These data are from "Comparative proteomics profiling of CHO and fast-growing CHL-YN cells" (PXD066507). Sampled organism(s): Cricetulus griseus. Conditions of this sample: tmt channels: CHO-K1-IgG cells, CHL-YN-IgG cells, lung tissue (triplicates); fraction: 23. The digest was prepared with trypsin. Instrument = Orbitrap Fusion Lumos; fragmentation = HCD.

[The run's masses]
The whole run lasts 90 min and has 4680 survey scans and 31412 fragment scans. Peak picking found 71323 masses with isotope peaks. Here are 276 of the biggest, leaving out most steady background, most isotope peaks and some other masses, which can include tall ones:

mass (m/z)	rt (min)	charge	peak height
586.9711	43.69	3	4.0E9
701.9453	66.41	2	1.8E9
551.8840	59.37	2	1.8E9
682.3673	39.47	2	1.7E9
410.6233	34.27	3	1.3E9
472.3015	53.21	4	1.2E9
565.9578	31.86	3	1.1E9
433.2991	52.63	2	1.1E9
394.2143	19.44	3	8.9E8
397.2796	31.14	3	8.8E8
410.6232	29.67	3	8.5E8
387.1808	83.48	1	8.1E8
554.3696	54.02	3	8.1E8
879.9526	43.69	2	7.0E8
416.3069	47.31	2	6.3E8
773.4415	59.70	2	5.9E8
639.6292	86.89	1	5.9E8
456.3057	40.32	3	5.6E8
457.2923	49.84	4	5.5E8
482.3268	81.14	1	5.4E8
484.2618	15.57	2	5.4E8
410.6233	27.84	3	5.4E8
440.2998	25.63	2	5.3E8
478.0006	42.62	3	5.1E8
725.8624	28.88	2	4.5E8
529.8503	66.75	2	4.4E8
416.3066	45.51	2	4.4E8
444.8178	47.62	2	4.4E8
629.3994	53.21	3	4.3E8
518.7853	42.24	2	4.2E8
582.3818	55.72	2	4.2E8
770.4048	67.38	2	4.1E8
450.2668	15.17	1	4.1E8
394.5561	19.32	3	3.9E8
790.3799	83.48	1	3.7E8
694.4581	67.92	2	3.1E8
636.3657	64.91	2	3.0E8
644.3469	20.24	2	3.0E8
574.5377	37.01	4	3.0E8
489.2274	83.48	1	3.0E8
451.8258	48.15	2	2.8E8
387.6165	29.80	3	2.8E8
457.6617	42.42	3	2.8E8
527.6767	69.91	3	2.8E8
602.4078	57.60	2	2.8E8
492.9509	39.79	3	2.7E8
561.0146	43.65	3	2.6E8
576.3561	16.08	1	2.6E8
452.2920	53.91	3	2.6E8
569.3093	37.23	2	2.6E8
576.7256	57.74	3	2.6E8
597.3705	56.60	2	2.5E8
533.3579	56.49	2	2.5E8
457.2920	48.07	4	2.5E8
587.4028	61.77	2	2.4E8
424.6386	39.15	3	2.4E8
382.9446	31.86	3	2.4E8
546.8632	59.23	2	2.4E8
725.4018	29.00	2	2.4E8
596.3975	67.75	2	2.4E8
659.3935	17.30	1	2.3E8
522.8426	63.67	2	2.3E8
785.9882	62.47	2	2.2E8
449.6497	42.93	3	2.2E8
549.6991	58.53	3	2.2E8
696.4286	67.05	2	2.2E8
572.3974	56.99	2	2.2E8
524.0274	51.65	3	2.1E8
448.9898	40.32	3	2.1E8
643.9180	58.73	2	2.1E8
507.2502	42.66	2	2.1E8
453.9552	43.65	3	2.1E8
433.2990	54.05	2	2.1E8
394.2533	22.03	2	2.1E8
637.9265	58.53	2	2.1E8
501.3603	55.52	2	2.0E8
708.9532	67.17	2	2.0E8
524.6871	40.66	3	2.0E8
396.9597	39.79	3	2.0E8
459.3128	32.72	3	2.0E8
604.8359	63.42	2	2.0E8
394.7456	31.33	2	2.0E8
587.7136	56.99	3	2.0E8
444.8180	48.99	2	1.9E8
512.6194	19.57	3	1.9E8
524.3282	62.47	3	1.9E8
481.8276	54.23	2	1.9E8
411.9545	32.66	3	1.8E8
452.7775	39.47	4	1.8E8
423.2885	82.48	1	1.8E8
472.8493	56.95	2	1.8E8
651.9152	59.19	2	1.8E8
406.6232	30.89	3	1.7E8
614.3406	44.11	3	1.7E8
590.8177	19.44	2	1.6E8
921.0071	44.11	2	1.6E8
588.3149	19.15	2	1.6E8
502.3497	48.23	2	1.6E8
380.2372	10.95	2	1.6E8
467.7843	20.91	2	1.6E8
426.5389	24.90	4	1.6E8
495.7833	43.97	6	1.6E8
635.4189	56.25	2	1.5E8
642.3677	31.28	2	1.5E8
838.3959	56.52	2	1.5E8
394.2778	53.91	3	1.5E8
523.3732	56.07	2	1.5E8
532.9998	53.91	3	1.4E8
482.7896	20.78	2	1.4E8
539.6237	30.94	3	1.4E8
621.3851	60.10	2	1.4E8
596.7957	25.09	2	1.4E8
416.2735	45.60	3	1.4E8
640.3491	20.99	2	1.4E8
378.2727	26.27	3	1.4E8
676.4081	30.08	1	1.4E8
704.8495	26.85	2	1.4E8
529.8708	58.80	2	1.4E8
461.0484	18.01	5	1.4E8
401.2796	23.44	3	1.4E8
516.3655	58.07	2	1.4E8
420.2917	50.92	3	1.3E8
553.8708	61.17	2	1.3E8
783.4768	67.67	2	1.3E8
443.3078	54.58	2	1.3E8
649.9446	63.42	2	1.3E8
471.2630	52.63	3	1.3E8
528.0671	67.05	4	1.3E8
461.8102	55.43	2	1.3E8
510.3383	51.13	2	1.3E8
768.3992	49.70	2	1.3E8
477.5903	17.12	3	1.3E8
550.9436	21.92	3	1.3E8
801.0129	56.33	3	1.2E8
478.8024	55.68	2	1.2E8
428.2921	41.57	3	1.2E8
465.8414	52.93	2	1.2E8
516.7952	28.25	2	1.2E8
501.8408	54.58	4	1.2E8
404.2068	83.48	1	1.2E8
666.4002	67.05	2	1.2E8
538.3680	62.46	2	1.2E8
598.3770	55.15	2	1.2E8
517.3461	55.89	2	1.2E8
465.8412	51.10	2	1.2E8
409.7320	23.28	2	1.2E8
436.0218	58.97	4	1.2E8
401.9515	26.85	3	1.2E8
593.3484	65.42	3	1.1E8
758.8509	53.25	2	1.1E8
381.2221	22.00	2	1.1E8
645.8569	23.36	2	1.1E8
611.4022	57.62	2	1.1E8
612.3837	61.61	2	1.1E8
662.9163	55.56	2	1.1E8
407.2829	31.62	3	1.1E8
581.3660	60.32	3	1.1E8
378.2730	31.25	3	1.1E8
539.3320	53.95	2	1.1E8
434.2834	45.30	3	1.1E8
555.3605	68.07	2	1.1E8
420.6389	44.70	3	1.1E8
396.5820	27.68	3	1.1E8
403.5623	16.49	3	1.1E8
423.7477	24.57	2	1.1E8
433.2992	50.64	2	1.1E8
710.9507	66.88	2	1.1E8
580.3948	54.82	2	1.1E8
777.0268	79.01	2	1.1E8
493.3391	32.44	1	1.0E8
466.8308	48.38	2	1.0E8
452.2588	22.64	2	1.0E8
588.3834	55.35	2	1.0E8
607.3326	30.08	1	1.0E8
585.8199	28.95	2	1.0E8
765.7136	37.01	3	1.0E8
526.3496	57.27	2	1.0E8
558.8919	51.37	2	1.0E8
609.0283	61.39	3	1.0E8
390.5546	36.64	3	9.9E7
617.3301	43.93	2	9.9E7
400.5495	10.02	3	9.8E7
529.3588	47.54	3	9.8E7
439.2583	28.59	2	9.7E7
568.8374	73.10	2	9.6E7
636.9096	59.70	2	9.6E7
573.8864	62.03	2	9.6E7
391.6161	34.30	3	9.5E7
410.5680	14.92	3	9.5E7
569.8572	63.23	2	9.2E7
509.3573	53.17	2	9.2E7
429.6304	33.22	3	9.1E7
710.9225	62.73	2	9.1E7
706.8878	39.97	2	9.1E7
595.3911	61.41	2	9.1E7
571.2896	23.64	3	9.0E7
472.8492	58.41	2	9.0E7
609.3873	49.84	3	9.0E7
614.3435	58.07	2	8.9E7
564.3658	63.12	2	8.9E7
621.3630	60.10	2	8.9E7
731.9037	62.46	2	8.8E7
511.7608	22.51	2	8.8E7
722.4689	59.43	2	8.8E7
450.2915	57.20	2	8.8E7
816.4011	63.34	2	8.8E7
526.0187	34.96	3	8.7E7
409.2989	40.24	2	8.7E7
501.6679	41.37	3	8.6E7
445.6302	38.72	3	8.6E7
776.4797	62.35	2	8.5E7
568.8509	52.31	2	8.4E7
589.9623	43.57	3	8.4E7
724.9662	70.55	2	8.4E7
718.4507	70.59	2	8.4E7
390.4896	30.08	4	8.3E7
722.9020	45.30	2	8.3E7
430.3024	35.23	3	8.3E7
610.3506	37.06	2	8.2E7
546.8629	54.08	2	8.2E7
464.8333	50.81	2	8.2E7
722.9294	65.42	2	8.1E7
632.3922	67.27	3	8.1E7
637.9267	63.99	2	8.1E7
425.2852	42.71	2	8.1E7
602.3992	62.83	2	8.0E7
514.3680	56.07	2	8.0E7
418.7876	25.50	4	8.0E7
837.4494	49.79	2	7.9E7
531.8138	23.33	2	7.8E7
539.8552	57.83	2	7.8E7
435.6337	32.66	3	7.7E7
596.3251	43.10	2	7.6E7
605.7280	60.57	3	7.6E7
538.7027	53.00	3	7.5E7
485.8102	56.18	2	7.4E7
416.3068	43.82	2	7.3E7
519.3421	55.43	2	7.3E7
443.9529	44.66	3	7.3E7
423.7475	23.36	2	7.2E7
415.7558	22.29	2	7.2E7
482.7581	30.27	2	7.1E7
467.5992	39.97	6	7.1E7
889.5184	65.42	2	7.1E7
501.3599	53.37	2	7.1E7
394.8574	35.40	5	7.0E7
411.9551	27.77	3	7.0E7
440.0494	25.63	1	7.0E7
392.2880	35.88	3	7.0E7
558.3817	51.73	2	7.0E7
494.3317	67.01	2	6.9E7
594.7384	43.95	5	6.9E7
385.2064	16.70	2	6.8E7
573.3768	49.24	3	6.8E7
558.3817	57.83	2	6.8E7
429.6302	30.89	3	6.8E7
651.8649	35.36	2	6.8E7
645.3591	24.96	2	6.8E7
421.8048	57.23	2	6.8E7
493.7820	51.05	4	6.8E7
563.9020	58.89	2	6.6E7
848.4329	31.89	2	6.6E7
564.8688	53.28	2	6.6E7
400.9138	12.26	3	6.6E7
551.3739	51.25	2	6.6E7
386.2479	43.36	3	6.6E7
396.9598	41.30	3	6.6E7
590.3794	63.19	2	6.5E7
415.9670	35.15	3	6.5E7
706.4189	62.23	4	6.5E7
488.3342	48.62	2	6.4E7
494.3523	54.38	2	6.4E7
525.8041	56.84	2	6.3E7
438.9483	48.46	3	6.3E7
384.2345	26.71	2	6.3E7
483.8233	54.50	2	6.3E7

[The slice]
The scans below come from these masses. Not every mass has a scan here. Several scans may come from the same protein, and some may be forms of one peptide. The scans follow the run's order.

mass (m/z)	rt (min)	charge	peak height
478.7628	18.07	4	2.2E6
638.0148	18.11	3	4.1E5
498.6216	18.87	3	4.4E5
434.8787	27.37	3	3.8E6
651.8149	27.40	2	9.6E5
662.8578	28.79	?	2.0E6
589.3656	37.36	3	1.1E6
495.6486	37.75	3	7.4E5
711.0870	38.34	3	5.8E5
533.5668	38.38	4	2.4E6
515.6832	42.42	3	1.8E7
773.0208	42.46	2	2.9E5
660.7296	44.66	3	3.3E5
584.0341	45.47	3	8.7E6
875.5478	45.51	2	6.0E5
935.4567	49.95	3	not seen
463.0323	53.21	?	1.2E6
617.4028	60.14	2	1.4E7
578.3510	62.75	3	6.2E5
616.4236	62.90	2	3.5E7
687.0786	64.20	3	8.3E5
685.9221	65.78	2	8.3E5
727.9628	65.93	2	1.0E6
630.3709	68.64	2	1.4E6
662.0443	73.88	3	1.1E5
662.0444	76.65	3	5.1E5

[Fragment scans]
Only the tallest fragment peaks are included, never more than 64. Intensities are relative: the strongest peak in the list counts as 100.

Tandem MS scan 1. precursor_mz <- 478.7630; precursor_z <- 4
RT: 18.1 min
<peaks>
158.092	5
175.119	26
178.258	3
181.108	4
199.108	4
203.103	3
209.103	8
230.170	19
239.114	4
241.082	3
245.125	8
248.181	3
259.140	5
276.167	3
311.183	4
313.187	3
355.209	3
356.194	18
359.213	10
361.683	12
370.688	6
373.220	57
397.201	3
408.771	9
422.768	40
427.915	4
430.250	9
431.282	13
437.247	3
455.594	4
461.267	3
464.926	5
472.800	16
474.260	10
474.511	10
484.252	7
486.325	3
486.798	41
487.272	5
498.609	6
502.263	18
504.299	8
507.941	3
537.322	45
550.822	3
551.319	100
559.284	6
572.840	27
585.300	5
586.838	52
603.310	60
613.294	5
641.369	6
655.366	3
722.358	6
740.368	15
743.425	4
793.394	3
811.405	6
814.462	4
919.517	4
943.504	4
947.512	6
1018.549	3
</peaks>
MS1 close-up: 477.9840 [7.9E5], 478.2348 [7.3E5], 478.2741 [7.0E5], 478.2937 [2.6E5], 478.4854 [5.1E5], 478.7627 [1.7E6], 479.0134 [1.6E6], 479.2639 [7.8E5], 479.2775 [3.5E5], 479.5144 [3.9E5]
Fragment annotation:
y1 +R 175.119
y2 +T 276.167
y3 +P 373.220
y4 +E 502.263
y5 +T 603.310
y6 +H 740.368
y6(2+) 370.688
y7 +A 811.405
b1 +(+229.16)-E 359.213
b2 +A 430.250
b3 +G 487.272
b4(2+) +K(+229.16) 422.768
b5(2+) +Q 486.798
b6(2+) +E 551.319
b7(2+) +A 586.838
b8(2+) +H 655.366
b8(3+) 437.247
y1-17 158.092
y2-17 259.140
y3-18 355.209
y3-17 356.194
y4-18 484.252
y5-18 585.300
y6-18 722.358
y6-18(2+) 361.683
y7-18 793.394
y7-18(2+) 397.201
precursor-18(4+) 474.260
precursor-17(4+) 474.511
int AH-28 181.108
int PT 199.108
int AH 209.103
int HT 239.114
int K(+229.16)Q 486.325
intact tag 230.170
Top candidate: (+229.16)-EAGK(+229.16)QEAHTEPTR
Confidence in the match: 0.99

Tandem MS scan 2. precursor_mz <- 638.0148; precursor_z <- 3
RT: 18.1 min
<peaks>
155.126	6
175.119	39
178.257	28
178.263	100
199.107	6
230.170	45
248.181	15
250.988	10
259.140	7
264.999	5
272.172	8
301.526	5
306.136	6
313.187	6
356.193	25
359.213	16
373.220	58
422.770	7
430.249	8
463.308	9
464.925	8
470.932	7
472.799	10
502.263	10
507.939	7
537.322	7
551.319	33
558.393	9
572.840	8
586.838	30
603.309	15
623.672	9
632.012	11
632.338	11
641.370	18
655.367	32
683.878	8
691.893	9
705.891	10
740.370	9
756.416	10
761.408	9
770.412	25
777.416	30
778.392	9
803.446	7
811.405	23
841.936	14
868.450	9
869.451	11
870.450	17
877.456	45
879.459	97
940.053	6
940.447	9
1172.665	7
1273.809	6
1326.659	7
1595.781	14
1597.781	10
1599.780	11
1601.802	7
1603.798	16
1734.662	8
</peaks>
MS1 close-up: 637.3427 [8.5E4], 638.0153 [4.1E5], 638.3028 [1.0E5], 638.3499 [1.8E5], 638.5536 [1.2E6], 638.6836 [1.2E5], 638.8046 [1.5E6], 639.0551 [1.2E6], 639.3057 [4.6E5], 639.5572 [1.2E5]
Same neutral mass as scan 1, at another charge and at about the same time. The peaks in common include scan 1's b7(2+), b8(2+), y1, y3, y4, y5, y6 and y7.
Fragment annotation:
y1 +R 175.119
y3 +PT 373.220
y4 +E 502.263
y5 +T 603.309
y6 +H 740.370
y7 +A 811.405
y8 +E 940.447
y12(2+) 777.416
b1 +(+229.16)-E 359.213
b2 +A 430.249
b4(2+) +GK(+229.16) 422.770
b6(2+) +QE 551.319
b7 +A 1172.665
b7(2+) 586.838
b8(2+) +H 655.367
b9(2+) +T 705.891
b10(2+) +E 770.412
y2-17 259.140
y3-17 356.193
b10-18(2+) 761.408
precursor-18(3+) 632.012
precursor-17(3+) 632.338
int PT 199.107
intact tag 230.170
Top candidate: (+229.16)-EAGK(+229.16)QEAHTEPTR
Confidence in the match: 0.99

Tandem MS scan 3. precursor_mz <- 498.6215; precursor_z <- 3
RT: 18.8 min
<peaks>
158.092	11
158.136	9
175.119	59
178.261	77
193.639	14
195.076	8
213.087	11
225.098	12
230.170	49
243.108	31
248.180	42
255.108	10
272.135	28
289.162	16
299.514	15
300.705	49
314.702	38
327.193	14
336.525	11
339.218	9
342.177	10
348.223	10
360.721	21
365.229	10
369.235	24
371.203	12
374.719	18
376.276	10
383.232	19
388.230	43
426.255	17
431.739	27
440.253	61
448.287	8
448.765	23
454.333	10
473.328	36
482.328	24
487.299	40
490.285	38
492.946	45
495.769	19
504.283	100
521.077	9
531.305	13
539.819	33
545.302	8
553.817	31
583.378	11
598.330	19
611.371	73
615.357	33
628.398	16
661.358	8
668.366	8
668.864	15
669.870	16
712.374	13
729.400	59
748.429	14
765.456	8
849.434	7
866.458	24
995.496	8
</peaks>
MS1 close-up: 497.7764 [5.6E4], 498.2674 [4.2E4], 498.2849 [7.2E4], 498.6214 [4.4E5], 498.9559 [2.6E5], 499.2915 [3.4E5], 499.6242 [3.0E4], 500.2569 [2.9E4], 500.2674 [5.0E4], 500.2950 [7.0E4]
Fragment annotation:
y1 +R 175.119
y2 +N 289.162
y3 +V 388.230
y4 +V 487.299
y5 +Q 615.357
y6 +N 729.400
y7 +H 866.458
y8 +E 995.496
b1(2+) +(+229.16)-R 193.639
b3 +IE 628.398
b3(2+) 314.702
b4 +H 765.456
b4(2+) 383.232
b5(2+) +N 440.253
b6(2+) +Q 504.283
b7(2+) +V 553.817
y1-17 158.092
y2-17 272.135
y3-17 371.203
y5-17 598.330
y6-17 712.374
y7-17 849.434
b2-17 482.328
b3-17 611.371
b4-17 748.429
b4-17(2+) 374.719
b5-17(2+) 431.739
b6-17(2+) 495.769
b7-17(2+) 545.302
precursor-17(3+) 492.946
int NQ 243.108
int NQV 342.177
intact tag 230.170
Top candidate: (+229.16)-RIEHNQVVNR
Confidence in the match: 0.99

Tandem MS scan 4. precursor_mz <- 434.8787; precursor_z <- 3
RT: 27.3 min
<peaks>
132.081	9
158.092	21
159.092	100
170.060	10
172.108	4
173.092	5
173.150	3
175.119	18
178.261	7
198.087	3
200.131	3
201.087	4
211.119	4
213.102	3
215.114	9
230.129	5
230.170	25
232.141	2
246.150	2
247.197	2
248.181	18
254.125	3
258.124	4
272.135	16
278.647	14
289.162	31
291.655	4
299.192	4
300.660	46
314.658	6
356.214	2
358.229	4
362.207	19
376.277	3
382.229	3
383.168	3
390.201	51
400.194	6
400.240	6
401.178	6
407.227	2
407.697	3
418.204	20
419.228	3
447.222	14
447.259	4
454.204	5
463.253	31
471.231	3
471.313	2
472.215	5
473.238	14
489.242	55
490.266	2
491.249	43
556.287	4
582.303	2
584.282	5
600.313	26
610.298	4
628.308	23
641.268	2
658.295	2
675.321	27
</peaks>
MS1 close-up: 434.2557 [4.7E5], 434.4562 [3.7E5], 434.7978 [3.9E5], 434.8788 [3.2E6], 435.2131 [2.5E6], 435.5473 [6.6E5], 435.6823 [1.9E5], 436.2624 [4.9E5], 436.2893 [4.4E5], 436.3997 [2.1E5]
Fragment annotation:
y1 +R 175.119
y2 +G 232.141
y3 +G 289.162
y4 +E 418.204
y5 +A 489.242
y6 +W 675.321
b1 +(+229.16)-C(+57.02) 390.201
b2 +T 491.249
b3 +H 628.308
b3(2+) 314.658
b4(2+) +W 407.697
y1-17 158.092
y2-17 215.114
y3-17 272.135
y4-18 400.194
y4-17 401.178
y5-18 471.231
y5-17 472.215
y6-17 658.295
b2-18 473.238
b3-18 610.298
a1 362.207
a2 463.253
a3 600.313
int AE-28 173.092
int AE 201.087
int WA-28 230.129
int WA 258.124
immonium W 159.092
intact tag 230.170
Top candidate: (+229.16)-C(+57.02)THWAEGGR
Confidence in the match: 0.99

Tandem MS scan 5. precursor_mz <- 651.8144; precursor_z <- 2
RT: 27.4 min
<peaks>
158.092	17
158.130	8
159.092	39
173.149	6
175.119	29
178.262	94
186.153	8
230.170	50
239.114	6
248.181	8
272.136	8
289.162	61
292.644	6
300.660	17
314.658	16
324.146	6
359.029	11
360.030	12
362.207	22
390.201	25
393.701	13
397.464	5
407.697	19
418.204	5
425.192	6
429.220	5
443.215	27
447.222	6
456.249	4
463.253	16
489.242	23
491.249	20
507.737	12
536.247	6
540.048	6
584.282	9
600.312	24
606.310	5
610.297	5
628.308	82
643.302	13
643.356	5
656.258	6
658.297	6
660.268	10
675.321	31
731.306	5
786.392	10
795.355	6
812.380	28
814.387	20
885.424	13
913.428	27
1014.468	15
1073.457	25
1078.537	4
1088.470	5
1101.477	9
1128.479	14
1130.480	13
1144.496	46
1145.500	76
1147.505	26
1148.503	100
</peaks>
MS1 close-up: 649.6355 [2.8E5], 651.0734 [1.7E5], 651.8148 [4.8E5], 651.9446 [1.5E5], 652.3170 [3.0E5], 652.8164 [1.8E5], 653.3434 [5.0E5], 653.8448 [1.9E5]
The same neutral mass as scan 4, in a different charge state and at about the same time. Recurring here: scan 4's b2, b3, b4(2+), y1, y3, y4, y5 and y6.
Fragment annotation:
y1 +R 175.119
y3 +GG 289.162
y4 +E 418.204
y5 +A 489.242
y6 +W 675.321
y7 +H 812.380
y8 +T 913.428
b1 +(+229.16)-C(+57.02) 390.201
b2 +T 491.249
b3 +H 628.308
b4 +W 814.387
b4(2+) 407.697
b5 +A 885.424
b5(2+) 443.215
b6 +E 1014.468
b6(2+) 507.737
b7(2+) +G 536.247
y1-17 158.092
y3-17 272.136
y6-17 658.297
y7-17 795.355
b3-18 610.297
a1 362.207
a2 463.253
a3 600.312
a4 786.392
precursor-17(2+) 643.302
int TH 239.114
int HW 324.146
int THW 425.192
immonium W 159.092
intact tag 230.170
Top candidate: (+229.16)-C(+57.02)THWAEGGR
Confidence in the match: 0.99

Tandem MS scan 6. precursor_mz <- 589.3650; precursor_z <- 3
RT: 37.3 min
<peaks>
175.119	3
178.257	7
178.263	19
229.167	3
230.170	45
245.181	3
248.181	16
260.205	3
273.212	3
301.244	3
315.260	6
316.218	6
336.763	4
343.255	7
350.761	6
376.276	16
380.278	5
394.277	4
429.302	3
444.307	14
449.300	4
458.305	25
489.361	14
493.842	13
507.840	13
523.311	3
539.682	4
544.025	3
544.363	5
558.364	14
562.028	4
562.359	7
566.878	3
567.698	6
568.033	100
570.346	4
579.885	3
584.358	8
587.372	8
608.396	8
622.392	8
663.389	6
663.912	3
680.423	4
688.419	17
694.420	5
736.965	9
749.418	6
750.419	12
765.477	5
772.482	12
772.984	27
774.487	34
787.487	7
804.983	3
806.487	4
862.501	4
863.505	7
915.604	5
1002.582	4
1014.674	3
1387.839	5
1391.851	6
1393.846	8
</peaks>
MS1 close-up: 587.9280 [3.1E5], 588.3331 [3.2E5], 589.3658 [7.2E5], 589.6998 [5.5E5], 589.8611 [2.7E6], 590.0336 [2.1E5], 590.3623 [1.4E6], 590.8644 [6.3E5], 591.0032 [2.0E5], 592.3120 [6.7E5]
Fragment annotation:
y1 +K(+229.16) 376.276
y2 +M(+15.99) 523.311
b1 +(+229.16)-L 343.255
b2(2+) +K(+229.16) 350.761
b3(2+) +S 394.277
b4 +Q 915.604
b4(2+) 458.305
b5 +V 1014.674
b5(2+) 507.840
b6(2+) +T 558.364
b7(2+) +Q 622.392
y3-64 587.372
y4-64 688.419
y5-64 787.487
y7-64 1002.582
b4-18(2+) 449.300
a1 315.260
precursor-64(3+) 568.033
intact tag 230.170
Top candidate: (+229.16)-LK(+229.16)SQVTQM(+15.99)K(+229.16)
Confidence in the match: 0.99

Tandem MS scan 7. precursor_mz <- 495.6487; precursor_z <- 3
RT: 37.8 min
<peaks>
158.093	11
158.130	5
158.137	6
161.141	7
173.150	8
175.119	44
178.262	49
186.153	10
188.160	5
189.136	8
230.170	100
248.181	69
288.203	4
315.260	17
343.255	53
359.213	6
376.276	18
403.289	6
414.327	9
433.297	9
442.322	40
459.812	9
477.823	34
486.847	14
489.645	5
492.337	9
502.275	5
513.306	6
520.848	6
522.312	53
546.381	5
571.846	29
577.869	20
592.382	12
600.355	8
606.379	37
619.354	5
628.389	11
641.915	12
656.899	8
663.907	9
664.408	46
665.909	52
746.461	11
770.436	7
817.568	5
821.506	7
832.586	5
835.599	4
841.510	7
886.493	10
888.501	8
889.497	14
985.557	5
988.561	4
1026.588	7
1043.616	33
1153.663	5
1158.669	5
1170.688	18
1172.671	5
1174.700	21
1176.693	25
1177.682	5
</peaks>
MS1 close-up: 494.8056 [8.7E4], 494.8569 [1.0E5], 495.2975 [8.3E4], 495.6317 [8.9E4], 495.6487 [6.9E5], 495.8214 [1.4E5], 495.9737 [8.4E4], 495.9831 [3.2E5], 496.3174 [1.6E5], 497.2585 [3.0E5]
Fragment annotation:
y1 +R 175.119
y5 502.275
y8 +PSK(+229.16) 1043.616
y8(2+) 522.312
y9(2+) +V 571.846
b1 +(+229.16)-L 343.255
b2 +V 442.322
b5(2+) +PSK(+229.16) 492.337
b6(2+) +G 520.848
b7(2+) +N 577.869
b8(2+) +G 606.379
y1-17 158.093
y8-17 1026.588
y8-18(2+) 513.306
a1 315.260
a2 414.327
precursor-18(3+) 489.645
int PSK(+229.16)GNG 770.436
intact tag 230.170
Top candidate: (+229.16)-LVPSK(+229.16)GNGVR
Confidence in the match: 0.99

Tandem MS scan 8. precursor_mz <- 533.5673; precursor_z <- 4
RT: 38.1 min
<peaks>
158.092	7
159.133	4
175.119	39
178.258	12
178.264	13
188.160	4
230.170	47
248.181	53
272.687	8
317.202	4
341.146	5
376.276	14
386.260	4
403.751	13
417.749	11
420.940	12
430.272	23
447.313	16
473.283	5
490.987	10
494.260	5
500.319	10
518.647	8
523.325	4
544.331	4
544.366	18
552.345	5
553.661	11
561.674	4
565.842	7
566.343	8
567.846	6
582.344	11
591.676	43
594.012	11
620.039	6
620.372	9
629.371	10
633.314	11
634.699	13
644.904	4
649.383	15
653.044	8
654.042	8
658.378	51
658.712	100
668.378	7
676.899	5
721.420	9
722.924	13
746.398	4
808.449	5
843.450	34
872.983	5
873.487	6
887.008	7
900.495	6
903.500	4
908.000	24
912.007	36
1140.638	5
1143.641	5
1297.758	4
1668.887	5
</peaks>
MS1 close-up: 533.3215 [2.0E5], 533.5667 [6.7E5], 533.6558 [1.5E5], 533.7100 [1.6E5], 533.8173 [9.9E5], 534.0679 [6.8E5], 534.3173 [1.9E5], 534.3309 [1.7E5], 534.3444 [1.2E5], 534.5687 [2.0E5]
Fragment annotation:
y1 +R 175.119
y4 +NLA 473.283
y5 +C(+57.02) 633.314
y6 +I 746.398
y7 +P 843.450
y9 +PK(+229.16) 1297.758
y9(2+) 649.383
y10(3+) +K(+229.16) 552.345
b1 +(+229.16)-S 317.202
b3(2+) +C(+57.02)K(+229.16) 417.749
b5(2+) +PK(+229.16) 644.904
b5(3+) 430.272
b7(3+) +PI 500.319
b8(3+) +C(+57.02) 553.661
b9(2+) +N 887.008
b9(3+) 591.676
b10(3+) +L 629.371
b11(3+) +A 653.044
y1-17 158.092
intact tag 230.170
Top candidate: (+229.16)-SC(+57.02)K(+229.16)PK(+229.16)PIC(+57.02)NLAR
Confidence in the match: 0.99

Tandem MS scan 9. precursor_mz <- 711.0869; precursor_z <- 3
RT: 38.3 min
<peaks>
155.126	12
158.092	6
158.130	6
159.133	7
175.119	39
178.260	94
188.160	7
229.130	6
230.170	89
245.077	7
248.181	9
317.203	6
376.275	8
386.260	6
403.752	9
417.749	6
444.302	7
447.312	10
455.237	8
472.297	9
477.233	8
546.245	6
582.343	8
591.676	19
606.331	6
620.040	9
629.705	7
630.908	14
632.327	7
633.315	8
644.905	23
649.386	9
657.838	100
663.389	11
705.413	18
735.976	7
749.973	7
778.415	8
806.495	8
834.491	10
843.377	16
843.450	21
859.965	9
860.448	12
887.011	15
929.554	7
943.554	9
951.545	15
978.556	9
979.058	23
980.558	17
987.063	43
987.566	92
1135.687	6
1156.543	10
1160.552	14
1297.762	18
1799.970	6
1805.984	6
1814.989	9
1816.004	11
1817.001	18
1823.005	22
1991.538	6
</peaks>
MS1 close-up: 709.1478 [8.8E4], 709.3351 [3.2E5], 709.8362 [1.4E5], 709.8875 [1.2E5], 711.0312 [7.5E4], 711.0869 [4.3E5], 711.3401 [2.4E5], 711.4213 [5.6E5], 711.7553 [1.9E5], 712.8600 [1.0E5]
Same neutral mass as scan 8, at another charge and at about the same time. Shared peaks include that scan's b3(2+), b5(2+), b9(2+), y1, y5, y7, y9 and y9(2+).
Fragment annotation:
y1 +R 175.119
y5 633.315
y7 +PI 843.450
y9 +PK(+229.16) 1297.762
y9(2+) 649.386
b1 +(+229.16)-S 317.203
b2 +C(+57.02) 477.233
b3 +K(+229.16) 834.491
b3(2+) 417.749
b5(2+) +PK(+229.16) 644.905
b7(2+) +PI 749.973
b9(2+) +C(+57.02)N 887.011
b10(2+) +L 943.554
y1-17 158.092
y2-17 229.130
a3 806.495
precursor-17(3+) 705.413
intact tag 230.170
Top candidate: (+229.16)-SC(+57.02)K(+229.16)PK(+229.16)PIC(+57.02)NLAR
Confidence in the match: 0.99

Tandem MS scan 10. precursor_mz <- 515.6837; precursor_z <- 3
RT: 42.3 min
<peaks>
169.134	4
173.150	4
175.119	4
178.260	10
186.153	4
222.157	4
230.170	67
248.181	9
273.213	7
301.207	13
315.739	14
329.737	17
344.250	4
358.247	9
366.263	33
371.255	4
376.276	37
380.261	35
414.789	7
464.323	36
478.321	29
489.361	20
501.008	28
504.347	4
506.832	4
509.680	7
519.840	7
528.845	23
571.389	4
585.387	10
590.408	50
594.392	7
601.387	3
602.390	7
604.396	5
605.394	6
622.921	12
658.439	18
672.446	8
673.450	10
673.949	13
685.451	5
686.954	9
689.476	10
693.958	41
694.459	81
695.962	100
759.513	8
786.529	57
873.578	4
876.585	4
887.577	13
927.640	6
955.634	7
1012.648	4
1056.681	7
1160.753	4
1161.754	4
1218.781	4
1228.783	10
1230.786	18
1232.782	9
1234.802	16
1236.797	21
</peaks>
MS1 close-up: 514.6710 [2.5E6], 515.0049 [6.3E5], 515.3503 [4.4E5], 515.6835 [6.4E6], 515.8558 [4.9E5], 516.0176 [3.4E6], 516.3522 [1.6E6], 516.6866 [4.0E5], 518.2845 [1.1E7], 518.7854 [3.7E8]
Fragment annotation:
y1 +K(+229.16) 376.276
y2 +L 489.361
y3 +T 590.408
y4 +V 689.476
y5 +P 786.529
y6 +T 887.577
y7(2+) +K(+229.16) 622.921
b1 +(+229.16)-A 301.207
b2(2+) +K(+229.16) 329.737
b3 +T 759.513
b3(2+) 380.261
b5 +PV 955.634
b5(2+) 478.321
b6 +T 1056.681
b6(2+) 528.845
b7(2+) +L 585.387
y4-17 672.446
b3-18(2+) 371.255
b6-18(2+) 519.840
a1 273.213
a5 927.640
precursor-18(3+) 509.680
intact tag 230.170
Top candidate: (+229.16)-AK(+229.16)TPVTLK(+229.16)
Confidence in the match: 0.99

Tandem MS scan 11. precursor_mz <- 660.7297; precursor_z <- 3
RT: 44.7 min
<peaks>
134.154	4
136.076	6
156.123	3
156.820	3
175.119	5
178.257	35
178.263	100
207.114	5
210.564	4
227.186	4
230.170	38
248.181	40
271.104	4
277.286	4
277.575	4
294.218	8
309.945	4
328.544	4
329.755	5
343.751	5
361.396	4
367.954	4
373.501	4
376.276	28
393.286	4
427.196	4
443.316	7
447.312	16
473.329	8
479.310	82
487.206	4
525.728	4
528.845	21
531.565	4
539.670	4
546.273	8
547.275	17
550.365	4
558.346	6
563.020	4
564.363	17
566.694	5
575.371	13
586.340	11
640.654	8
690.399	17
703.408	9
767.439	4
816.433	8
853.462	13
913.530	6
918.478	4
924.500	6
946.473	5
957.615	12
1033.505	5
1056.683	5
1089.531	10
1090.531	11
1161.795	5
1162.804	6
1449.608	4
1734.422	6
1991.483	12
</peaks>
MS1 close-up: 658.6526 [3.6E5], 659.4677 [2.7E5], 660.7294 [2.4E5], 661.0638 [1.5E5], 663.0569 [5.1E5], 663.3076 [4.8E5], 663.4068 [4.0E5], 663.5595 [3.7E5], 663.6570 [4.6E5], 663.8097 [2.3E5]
Fragment annotation:
y1 +K(+229.16) 376.276
y2 +A 447.312
y3 +Q 575.371
y4 +D 690.399
y5 +Y 853.462
y6 +A 924.500
b1(2+) +(+229.16)-K(+229.16) 294.218
b2(2+) +V 343.751
b3(2+) +V 393.286
b5 +GD 957.615
b5(2+) 479.310
b6 +V 1056.683
b6(2+) 528.845
b7(2+) +A 564.363
b9(2+) +YD 703.408
b10(2+) +Q 767.439
y3-17 558.346
immonium Y 136.076
intact tag 230.170
Top candidate: (+229.16)-K(+229.16)VVGDVAYDQAK(+229.16)
Confidence in the match: 0.99

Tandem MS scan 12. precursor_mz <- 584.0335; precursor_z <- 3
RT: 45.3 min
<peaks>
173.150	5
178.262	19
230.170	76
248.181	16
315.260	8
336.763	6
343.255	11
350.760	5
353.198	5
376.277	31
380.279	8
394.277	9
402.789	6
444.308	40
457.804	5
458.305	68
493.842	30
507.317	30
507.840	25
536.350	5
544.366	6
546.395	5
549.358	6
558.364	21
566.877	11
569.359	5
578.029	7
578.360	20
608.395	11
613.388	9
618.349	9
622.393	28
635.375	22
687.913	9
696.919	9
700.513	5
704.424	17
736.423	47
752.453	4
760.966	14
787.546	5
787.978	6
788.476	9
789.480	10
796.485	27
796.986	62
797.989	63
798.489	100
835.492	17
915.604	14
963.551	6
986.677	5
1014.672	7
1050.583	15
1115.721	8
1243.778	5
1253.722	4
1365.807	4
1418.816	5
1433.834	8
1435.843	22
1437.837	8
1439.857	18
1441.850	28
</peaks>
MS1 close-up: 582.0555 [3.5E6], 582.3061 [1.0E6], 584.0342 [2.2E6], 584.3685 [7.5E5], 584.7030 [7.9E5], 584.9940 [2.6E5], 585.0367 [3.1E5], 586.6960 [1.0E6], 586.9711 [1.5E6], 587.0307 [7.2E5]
Against scan 6, the neutral mass is about 15.99 Da lighter. The peaks in common include that scan's b3(2+), b4, b4(2+), b5, b5(2+), b6(2+), b7(2+) and y1. Moved by the same mass: that scan's y2 to 507.317.
Fragment annotation:
y1 +K(+229.16) 376.277
y2 +M 507.317
y3 +Q 635.375
y4 +T 736.423
y5 +V 835.492
y6 +Q 963.551
y7 +S 1050.583
y8(2+) +K(+229.16) 704.424
b1 +(+229.16)-L 343.255
b2 +K(+229.16) 700.513
b2(2+) 350.760
b3 +S 787.546
b3(2+) 394.277
b4 +Q 915.604
b4(2+) 458.305
b5 +V 1014.672
b5(2+) 507.840
b6 +T 1115.721
b6(2+) 558.364
b7 +Q 1243.778
b7(2+) 622.393
b8(2+) +M 687.913
y3-17 618.349
b6-18(2+) 549.358
b7-18(2+) 613.388
a1 315.260
a5 986.677
precursor-18(3+) 578.029
precursor-17(3+) 578.360
intact tag 230.170
Top candidate: (+229.16)-LK(+229.16)SQVTQMK(+229.16)
Confidence in the match: 0.99

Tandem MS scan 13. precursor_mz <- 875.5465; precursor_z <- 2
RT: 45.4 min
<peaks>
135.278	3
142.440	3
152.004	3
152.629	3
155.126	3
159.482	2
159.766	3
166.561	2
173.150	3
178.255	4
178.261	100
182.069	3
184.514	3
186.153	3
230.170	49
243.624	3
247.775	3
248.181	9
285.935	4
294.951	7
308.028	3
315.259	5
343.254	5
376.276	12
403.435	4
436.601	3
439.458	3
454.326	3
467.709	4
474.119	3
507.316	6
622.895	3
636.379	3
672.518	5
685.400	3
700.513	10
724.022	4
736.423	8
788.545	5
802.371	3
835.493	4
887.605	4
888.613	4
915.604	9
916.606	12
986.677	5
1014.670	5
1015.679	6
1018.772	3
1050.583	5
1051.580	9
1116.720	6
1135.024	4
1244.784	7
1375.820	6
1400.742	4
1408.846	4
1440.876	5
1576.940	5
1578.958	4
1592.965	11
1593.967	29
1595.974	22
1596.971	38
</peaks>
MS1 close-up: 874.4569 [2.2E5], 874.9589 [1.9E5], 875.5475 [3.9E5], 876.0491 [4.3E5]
Same neutral mass as scan 12, in a different charge state and at about the same time. Shared peaks include that scan's b2, b4, b5, y1, y2, y4, y5 and y7.
Fragment annotation:
y1 +K(+229.16) 376.276
y2 +M 507.316
y4 +TQ 736.423
y5 +V 835.493
y7 +SQ 1050.583
b1 +(+229.16)-L 343.254
b2 +K(+229.16) 700.513
b4 +SQ 915.604
b5 +V 1014.670
a1 315.259
a2 672.518
a4 887.605
a5 986.677
intact tag 230.170
a4 M+1 888.613
b5 M+1 1015.679
Top candidate: (+229.16)-LK(+229.16)SQVTQMK(+229.16)
Confidence in the match: 0.90

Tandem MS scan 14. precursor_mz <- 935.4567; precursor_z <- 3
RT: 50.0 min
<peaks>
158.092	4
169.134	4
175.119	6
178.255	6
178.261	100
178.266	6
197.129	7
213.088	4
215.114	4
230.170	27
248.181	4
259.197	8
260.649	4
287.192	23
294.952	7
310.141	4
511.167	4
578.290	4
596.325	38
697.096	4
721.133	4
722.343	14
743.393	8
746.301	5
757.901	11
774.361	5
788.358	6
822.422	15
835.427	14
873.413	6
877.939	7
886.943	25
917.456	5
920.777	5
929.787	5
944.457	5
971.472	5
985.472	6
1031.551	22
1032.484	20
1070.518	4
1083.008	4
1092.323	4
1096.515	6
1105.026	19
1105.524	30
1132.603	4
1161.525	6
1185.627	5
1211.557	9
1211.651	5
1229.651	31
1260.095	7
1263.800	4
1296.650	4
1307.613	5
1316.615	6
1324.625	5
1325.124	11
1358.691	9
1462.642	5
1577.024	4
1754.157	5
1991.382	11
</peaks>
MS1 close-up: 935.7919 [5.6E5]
Fragment annotation:
y1 +R 175.119
y6 578.290
y8 +GS 722.343
y9 +L 835.427
y11 +PV 1031.551
y12 +T 1132.603
y13 +P 1229.651
y14 +E 1358.691
y15(2+) +R 757.901
y16(2+) +E 822.422
y17(2+) +E 886.943
y18(2+) +D 944.457
y21(2+) +FSS 1105.026
b1 +(+229.16)-G 287.192
b4 +PPD 596.325
b5 +F 743.393
b7 +SS 917.456
b8 +D 1032.484
b9 +E 1161.525
b12(2+) +ERE 788.358
b16(2+) 985.472
b18(2+) +LG 1070.518
y1-17 158.092
y2-17 215.114
y17-18(2+) 877.939
y21-17(2+) 1096.515
b19-17(2+) 1105.524
a1 259.197
precursor-17(3+) 929.787
int PV-28 169.134
int PV 197.129
int PD 213.088
int PPD 310.141
intact tag 230.170
Top candidate: (+229.16)-GPPDFSSDEEREPTPVLGSGTSTGR
Confidence in the match: 0.99

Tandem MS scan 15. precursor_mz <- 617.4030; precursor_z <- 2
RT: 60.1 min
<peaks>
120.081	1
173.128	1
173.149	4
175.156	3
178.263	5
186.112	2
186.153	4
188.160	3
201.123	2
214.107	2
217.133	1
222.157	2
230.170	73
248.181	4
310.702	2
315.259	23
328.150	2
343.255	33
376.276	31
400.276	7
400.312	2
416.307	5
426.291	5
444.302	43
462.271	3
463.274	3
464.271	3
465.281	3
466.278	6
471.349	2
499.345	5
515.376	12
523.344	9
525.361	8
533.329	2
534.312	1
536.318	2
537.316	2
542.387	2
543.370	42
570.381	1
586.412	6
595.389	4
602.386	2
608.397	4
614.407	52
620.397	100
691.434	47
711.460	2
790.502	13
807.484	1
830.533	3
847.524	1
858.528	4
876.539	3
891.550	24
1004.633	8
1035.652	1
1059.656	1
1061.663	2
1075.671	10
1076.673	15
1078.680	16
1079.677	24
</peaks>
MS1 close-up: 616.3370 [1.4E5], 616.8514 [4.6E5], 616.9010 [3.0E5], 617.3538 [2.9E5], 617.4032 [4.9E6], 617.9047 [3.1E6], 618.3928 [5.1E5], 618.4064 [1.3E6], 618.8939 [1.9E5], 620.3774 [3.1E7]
Fragment annotation:
y1 +K(+229.16) 376.276
y2 +F 523.344
y3 +P 620.397
y4 +A 691.434
y5 +V 790.502
y6 +T 891.550
b1 +(+229.16)-L 343.255
b2 +T 444.302
b3 +V 543.370
b4 +A 614.407
b5 +P 711.460
b6 +F 858.528
y3-18 602.386
b2-18 426.291
b3-18 525.361
a1 315.259
a2 416.307
a3 515.376
a4 586.412
a6 830.533
precursor-18(2+) 608.397
int TV-28 173.128
int TV 201.123
immonium F 120.081
intact tag 230.170
Top candidate: (+229.16)-LTVAPFK(+229.16)
Confidence in the match: 0.99

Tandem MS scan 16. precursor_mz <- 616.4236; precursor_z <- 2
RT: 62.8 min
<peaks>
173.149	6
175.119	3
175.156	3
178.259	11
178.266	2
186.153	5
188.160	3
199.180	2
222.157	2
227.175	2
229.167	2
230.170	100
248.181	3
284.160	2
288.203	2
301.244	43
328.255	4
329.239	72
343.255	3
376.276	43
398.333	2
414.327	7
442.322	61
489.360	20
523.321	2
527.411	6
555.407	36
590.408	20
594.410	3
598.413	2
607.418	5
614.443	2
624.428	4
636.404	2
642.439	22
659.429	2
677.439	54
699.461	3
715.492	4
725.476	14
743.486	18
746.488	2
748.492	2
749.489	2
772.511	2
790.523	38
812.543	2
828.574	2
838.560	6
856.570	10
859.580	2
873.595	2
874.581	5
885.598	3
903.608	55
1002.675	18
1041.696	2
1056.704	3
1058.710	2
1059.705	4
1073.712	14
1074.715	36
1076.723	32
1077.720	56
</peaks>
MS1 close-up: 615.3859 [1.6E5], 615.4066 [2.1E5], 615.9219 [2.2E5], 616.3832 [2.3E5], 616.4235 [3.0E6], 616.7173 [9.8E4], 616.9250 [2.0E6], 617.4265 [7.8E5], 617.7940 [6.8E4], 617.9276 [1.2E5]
Fragment annotation:
y1 +K(+229.16) 376.276
y2 +L 489.360
y3 +T 590.408
y4 +S 677.439
y5 +L 790.523
y6 +L 903.608
b1 +(+229.16)-V 329.239
b2 +L 442.322
b3 +L 555.407
b4 +S 642.439
b5 +T 743.486
b6 +L 856.570
y4-18 659.429
y5-18 772.511
y6-18 885.598
b4-18 624.428
b5-18 725.476
b6-18 838.560
a1 301.244
a2 414.327
a3 527.411
a4 614.443
a5 715.492
a6 828.574
precursor-18(2+) 607.418
int LL-28 199.180
int LL 227.175
intact tag 230.170
Top candidate: (+229.16)-VLLSTLK(+229.16)
Confidence in the match: 0.99

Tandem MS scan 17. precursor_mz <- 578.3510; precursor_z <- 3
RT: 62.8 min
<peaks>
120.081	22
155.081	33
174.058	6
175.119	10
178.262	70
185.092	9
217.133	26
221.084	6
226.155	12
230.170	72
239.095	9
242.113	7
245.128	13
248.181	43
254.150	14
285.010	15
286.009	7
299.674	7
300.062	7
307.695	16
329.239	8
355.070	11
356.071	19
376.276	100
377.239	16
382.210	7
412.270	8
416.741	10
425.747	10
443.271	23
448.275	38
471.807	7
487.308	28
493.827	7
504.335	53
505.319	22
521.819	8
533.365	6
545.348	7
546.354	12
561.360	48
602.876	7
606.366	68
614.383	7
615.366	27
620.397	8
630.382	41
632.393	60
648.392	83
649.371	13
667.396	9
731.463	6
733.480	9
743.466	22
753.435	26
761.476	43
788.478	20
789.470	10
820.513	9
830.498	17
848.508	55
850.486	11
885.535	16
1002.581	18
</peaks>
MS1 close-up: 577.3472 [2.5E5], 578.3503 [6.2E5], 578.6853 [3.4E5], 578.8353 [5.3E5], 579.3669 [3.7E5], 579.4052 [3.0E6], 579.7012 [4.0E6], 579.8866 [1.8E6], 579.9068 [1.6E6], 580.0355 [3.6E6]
Fragment annotation:
y1 +K(+229.16) 376.276
y2 +Q 504.335
y3 +Q 632.393
y4 +V 731.463
y5 +G 788.478
y6 +P 885.535
y6(2+) 443.271
b1 +(+229.16)-F 377.239
b2 +A 448.275
b3 +L 561.360
b4 +S 648.392
b5 +L 761.476
b6 +S 848.508
b8 +PG 1002.581
y2-17 487.308
y3-18 614.383
y3-17 615.366
b4-18 630.382
b5-18 743.466
b6-18 830.498
a3 533.365
a4 620.397
a5 733.480
a6 820.513
int PG 155.081
int SP 185.092
int SPG 242.113
int PGV 254.150
int PGVQ 382.210
immonium F 120.081
intact tag 230.170
Top candidate: (+229.16)-FALSLSPGVQQK(+229.16)
Confidence in the match: 0.99

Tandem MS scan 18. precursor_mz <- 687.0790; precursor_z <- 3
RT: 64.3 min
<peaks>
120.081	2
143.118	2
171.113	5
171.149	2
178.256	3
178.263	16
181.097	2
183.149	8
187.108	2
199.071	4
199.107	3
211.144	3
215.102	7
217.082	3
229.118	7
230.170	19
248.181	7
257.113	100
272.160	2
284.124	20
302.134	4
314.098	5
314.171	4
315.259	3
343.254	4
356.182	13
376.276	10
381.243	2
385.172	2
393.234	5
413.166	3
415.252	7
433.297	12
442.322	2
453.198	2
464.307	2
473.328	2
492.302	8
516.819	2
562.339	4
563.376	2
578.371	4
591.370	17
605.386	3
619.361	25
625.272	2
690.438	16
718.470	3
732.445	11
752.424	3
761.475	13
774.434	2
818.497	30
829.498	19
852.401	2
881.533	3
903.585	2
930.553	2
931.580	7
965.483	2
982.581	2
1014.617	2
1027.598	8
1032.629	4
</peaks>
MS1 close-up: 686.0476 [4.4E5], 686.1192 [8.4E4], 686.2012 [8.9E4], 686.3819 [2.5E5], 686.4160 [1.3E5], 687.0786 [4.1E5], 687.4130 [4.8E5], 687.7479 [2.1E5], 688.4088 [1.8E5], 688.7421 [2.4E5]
Fragment annotation:
y1 +K(+229.16) 376.276
y2 +G 433.297
y3 +E 562.339
y4 +G 619.361
y5 +L 732.445
y6 +P 829.498
y6(2+) 415.252
y7 +T 930.553
y8 +P 1027.598
b1 +(+229.16)-Y 393.234
b2 +V 492.302
b3 +V 591.370
b4 +V 690.438
b5 +A 761.475
b6 +G 818.497
b7 +I 931.580
b8 +T 1032.629
b8-18 1014.617
a2 464.307
a3 563.376
a7 903.585
int VA-28 143.118
int VA 171.113
int TP-18 181.097
int PL-28 183.149
int TP 199.107
int PL 211.144
int GIT 272.160
intact tag 230.170
Top candidate: (+229.16)-YVVVAGITPTPLGEGK(+229.16)
Confidence in the match: 0.99

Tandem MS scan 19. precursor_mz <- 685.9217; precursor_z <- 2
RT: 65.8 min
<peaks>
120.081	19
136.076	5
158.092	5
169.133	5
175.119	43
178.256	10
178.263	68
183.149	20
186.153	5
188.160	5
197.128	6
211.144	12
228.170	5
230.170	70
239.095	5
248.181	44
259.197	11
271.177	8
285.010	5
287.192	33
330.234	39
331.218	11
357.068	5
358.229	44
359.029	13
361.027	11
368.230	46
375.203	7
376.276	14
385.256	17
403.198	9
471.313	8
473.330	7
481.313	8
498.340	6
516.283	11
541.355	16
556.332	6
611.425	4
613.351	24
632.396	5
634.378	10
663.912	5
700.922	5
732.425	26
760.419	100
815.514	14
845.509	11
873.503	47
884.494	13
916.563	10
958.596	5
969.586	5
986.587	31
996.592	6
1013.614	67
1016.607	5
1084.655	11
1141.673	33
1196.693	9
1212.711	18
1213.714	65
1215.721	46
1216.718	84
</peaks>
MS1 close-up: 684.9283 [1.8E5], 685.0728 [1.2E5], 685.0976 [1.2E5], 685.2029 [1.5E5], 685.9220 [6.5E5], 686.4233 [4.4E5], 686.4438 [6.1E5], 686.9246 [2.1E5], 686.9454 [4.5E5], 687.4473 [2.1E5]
Fragment annotation:
y1 +R 175.119
y3 +PI 385.256
y4 +L 498.340
y5 +I 611.425
y7 +GF 815.514
y8 +T 916.563
y9 +P 1013.614
y10 +A 1084.655
b1 +(+229.16)-G 287.192
b2 +A 358.229
b4 +PT 556.332
b5 +G 613.351
b6 +F 760.419
b7 +I 873.503
b8 +L 986.587
y1-17 158.092
y2-17 271.177
y3-17 368.230
y4-17 481.313
y9-17 996.592
a1 259.197
a2 330.234
a6 732.425
a7 845.509
a8 958.596
int LP-28 183.149
int LP 211.144
int PTGF 403.198
int PTGFI 516.283
immonium F 120.081
intact tag 230.170
Top candidate: (+229.16)-GAPTGFILPIR
Confidence in the match: 0.99

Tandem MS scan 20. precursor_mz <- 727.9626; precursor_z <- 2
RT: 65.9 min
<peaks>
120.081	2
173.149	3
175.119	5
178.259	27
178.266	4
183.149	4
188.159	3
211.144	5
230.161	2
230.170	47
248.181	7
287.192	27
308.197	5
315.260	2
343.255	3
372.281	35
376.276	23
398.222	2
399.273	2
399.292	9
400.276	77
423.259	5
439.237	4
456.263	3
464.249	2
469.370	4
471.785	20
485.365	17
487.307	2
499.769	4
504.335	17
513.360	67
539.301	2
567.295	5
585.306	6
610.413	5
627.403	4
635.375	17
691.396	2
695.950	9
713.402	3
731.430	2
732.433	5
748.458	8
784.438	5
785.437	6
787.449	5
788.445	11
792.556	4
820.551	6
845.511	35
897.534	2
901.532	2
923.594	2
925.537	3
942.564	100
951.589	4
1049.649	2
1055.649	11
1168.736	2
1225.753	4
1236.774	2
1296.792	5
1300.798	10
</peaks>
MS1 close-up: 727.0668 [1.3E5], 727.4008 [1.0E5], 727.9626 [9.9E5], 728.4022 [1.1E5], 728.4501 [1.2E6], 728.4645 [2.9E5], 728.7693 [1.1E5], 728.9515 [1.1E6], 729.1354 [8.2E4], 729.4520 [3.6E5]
Fragment annotation:
y1 +K(+229.16) 376.276
y2 +Q 504.335
y3 +M 635.375
y4 +L 748.458
y5 +P 845.511
y5(2+) 423.259
y6 +P 942.564
y6(2+) 471.785
y7 +L 1055.649
y8 +I 1168.736
b1 +(+229.16)-G 287.192
b2 +I 400.276
b3 +L 513.360
b4 +P 610.413
b6 +PL 820.551
b7 +M 951.589
y2-17 487.307
y4-17 731.430
y6-17 925.537
a2 372.281
a3 485.365
a6 792.556
a7 923.594
int LP-28 183.149
int LP 211.144
int LPP 308.197
int PPLM 439.237
int PPLMQ 567.295
intact tag 230.170
Top candidate: (+229.16)-GILPPLMQK(+229.16)
Confidence in the match: 0.99

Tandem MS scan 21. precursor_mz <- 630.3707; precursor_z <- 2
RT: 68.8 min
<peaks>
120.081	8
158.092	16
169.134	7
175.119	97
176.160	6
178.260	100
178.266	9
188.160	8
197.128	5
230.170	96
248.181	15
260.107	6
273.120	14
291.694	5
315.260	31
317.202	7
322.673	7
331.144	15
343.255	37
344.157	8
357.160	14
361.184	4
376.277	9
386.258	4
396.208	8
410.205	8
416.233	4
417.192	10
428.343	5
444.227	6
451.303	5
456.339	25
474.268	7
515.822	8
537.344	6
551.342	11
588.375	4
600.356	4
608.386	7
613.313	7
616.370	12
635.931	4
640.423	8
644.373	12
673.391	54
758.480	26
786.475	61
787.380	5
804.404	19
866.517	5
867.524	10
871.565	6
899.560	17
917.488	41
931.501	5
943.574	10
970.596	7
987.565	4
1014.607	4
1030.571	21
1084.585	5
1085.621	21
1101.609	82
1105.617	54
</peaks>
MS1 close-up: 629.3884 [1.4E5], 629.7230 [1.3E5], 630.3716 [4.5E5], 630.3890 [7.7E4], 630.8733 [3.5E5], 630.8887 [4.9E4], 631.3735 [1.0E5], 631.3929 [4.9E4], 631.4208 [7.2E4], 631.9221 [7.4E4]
Fragment annotation:
y1 +R 175.119
y3 +AD 361.184
y4 +L 474.268
y6 +GL 644.373
y7 +C(+57.02) 804.404
y8 +L 917.488
b1 +(+229.16)-L 343.255
b2 +L 456.339
b3 +C(+57.02) 616.370
b4 +G 673.391
b5 +L 786.475
b6 +L 899.560
b7 +A 970.596
b8 +D 1085.621
y1-17 158.092
y2-17 273.120
y3-17 344.157
y7-17 787.380
a1 315.260
a2 428.343
a3 588.375
a5 758.480
a6 871.565
int LC(+57.02)G 331.144
int LC(+57.02)GL 444.227
intact tag 230.170
Top candidate: (+229.16)-LLC(+57.02)GLLADR
Confidence in the match: 0.99

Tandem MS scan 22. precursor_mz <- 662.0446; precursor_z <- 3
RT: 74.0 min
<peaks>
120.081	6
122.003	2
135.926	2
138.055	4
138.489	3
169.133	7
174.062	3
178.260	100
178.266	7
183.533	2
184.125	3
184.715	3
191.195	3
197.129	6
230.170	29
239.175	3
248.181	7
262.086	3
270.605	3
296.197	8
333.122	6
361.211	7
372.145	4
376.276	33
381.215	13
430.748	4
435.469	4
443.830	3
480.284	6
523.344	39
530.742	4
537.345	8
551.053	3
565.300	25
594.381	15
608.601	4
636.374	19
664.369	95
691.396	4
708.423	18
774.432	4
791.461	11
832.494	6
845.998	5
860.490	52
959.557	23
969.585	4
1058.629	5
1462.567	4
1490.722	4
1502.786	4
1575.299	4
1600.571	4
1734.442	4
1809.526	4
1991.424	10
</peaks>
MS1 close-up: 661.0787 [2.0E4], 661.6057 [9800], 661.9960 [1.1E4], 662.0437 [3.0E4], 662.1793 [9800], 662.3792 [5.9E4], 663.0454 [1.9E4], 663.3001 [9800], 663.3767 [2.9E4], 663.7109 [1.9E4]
Fragment annotation:
y1 +K(+229.16) 376.276
y2 +F 523.344
y3 +A 594.381
y4 +N 708.423
b1 +(+229.16)-M 361.211
b3 +FG 565.300
b4 +V 664.369
b6 +PV 860.490
b7 +V 959.557
b8 +V 1058.629
y4-17 691.396
y5-64 791.461
a2 480.284
a4 636.374
a6 832.494
int VP-28 169.133
int VP 197.129
int M(+15.99)N 262.086
int VPV 296.197
int AM(+15.99)N 333.122
immonium F 120.081
intact tag 230.170
Top candidate: (+229.16)-MFGVPVVVAM(+15.99)NAFK(+229.16)
Confidence in the match: 0.99

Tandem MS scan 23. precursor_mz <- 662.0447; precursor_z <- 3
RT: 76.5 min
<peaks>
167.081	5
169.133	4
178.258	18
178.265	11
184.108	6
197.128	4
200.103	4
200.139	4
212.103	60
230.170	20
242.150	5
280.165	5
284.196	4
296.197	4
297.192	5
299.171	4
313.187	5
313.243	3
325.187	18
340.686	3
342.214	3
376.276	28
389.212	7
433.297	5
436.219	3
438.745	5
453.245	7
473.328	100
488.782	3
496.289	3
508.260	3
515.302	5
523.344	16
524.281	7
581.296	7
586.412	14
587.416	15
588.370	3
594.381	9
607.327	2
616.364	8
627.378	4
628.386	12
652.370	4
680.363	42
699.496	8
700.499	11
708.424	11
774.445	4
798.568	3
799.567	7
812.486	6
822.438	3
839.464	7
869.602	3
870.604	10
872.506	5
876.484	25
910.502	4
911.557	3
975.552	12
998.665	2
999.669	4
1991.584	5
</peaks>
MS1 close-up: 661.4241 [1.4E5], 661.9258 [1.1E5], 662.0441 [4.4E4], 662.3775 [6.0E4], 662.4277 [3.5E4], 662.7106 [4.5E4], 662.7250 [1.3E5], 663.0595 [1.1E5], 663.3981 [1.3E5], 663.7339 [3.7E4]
Same precursor as scan 22, but 2 min later. A modification may sit on another residue here, which would move the fragments between the two sites. Recurring here: that scan's y1, y2, y3 and y4.
Fragment annotation:
y1 +K(+229.16) 376.276
y2 +F 523.344
y3 +A 594.381
y4 +N 708.424
y5 +M 839.464
y6 +A 910.502
b3 +(+229.16)-M(+15.99)FG 581.296
b4 +V 680.363
b6 +PV 876.484
b7 +V 975.552
y5-17 822.438
b4-64 616.364
b6-64 812.486
b7-64 911.557
a4 652.370
int VPV 296.197
intact tag 230.170
Top candidate: (+229.16)-M(+15.99)FGVPVVVAMNAFK(+229.16)
Confidence in the match: 0.99
Probably co-isolated: (+229.16)-DGIIPFLQVFGHGK(+229.16) (3+), giving y2 433.297, b3 515.302, y4 627.378, b4 628.386, y5 774.445, b6 872.506

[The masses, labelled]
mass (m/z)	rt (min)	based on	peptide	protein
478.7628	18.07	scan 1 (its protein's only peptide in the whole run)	(+229.16)-EAGK(+229.16)QEAHTEPTR	ORC1 (rests on one peptide)
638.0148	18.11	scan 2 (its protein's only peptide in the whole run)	(+229.16)-EAGK(+229.16)QEAHTEPTR	ORC1 (rests on one peptide)
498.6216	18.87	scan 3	(+229.16)-RIEHNQVVNR	a variant or close relative of Lamina-associated polypeptide 2, isoforms beta/delta/epsilon/gamma (A0A061ILB0)
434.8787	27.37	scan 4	(+229.16)-C(+57.02)THWAEGGR	C-1-tetrahydrofolate synthase, cytoplasmic (A0A061HZ51)
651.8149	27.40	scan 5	(+229.16)-C(+57.02)THWAEGGR	C-1-tetrahydrofolate synthase, cytoplasmic (A0A061HZ51)
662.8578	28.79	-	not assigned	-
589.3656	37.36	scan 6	(+229.16)-LK(+229.16)SQVTQM(+15.99)K(+229.16)	C-1-tetrahydrofolate synthase, cytoplasmic (A0A061HZ51)
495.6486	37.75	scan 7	(+229.16)-LVPSK(+229.16)GNGVR	C-1-tetrahydrofolate synthase, cytoplasmic (A0A061HZ51)
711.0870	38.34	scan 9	(+229.16)-SC(+57.02)K(+229.16)PK(+229.16)PIC(+57.02)NLAR	C-1-tetrahydrofolate synthase, cytoplasmic (A0A061HZ51)
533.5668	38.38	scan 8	(+229.16)-SC(+57.02)K(+229.16)PK(+229.16)PIC(+57.02)NLAR	C-1-tetrahydrofolate synthase, cytoplasmic (A0A061HZ51)
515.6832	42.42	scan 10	(+229.16)-AK(+229.16)TPVTLK(+229.16)	Lamina-associated polypeptide 2, isoforms beta/delta/epsilon/gamma (A0A061ILB0)
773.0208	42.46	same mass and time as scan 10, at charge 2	(+229.16)-AK(+229.16)TPVTLK(+229.16)	Lamina-associated polypeptide 2, isoforms beta/delta/epsilon/gamma (A0A061ILB0)
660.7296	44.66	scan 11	(+229.16)-K(+229.16)VVGDVAYDQAK(+229.16)	C-1-tetrahydrofolate synthase, cytoplasmic (A0A061HZ51)
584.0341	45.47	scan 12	(+229.16)-LK(+229.16)SQVTQMK(+229.16)	C-1-tetrahydrofolate synthase, cytoplasmic (A0A061HZ51)
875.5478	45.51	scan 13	(+229.16)-LK(+229.16)SQVTQMK(+229.16)	C-1-tetrahydrofolate synthase, cytoplasmic (A0A061HZ51)
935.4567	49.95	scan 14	(+229.16)-GPPDFSSDEEREPTPVLGSGTSTGR	Lamina-associated polypeptide 2, isoforms beta/delta/epsilon/gamma (A0A061ILB0)
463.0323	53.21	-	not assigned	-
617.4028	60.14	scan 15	(+229.16)-LTVAPFK(+229.16)	Lamina-associated polypeptide 2, isoforms beta/delta/epsilon/gamma (A0A061ILB0)
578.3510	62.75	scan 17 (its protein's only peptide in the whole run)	(+229.16)-FALSLSPGVQQK(+229.16)	Myd88 (rests on one peptide)
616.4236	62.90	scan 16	(+229.16)-VLLSTLK(+229.16)	C-1-tetrahydrofolate synthase, cytoplasmic (A0A061HZ51)
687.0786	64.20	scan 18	(+229.16)-YVVVAGITPTPLGEGK(+229.16)	C-1-tetrahydrofolate synthase, cytoplasmic (A0A061HZ51)
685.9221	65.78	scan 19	(+229.16)-GAPTGFILPIR	C-1-tetrahydrofolate synthase, cytoplasmic (A0A061HZ51)
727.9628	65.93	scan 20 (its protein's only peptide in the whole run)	(+229.16)-GILPPLMQK(+229.16)	Solute carrier family 25, member 51 (A0A8C2MGE5) (rests on one peptide)
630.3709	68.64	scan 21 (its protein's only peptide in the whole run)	(+229.16)-LLC(+57.02)GLLADR	Mif (rests on one peptide)
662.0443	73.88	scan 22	(+229.16)-MFGVPVVVAM(+15.99)NAFK(+229.16)	C-1-tetrahydrofolate synthase, cytoplasmic (A0A061HZ51)
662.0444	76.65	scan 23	(+229.16)-M(+15.99)FGVPVVVAMNAFK(+229.16)	C-1-tetrahydrofolate synthase, cytoplasmic (A0A061HZ51)

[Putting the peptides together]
- Scans 3, 10, 14 and 15: 4 peptides of Lamina-associated polypeptide 2, isoforms beta/delta/epsilon/gamma (H671_1g3499, A0A061ILB0) or of its close relatives.
- Scans 4, 5, 6, 7, 8, 9, 11, 12, 13, 16, 18, 19, 22 and 23: 9 peptides of C-1-tetrahydrofolate synthase, cytoplasmic (H671_5g14786, A0A061HZ51). These scans cover residues 20-28, 251-262, 325-336, 355-361, 371-386, 490-499, 759-772, 797-805 and 891-901 of its 947 residues.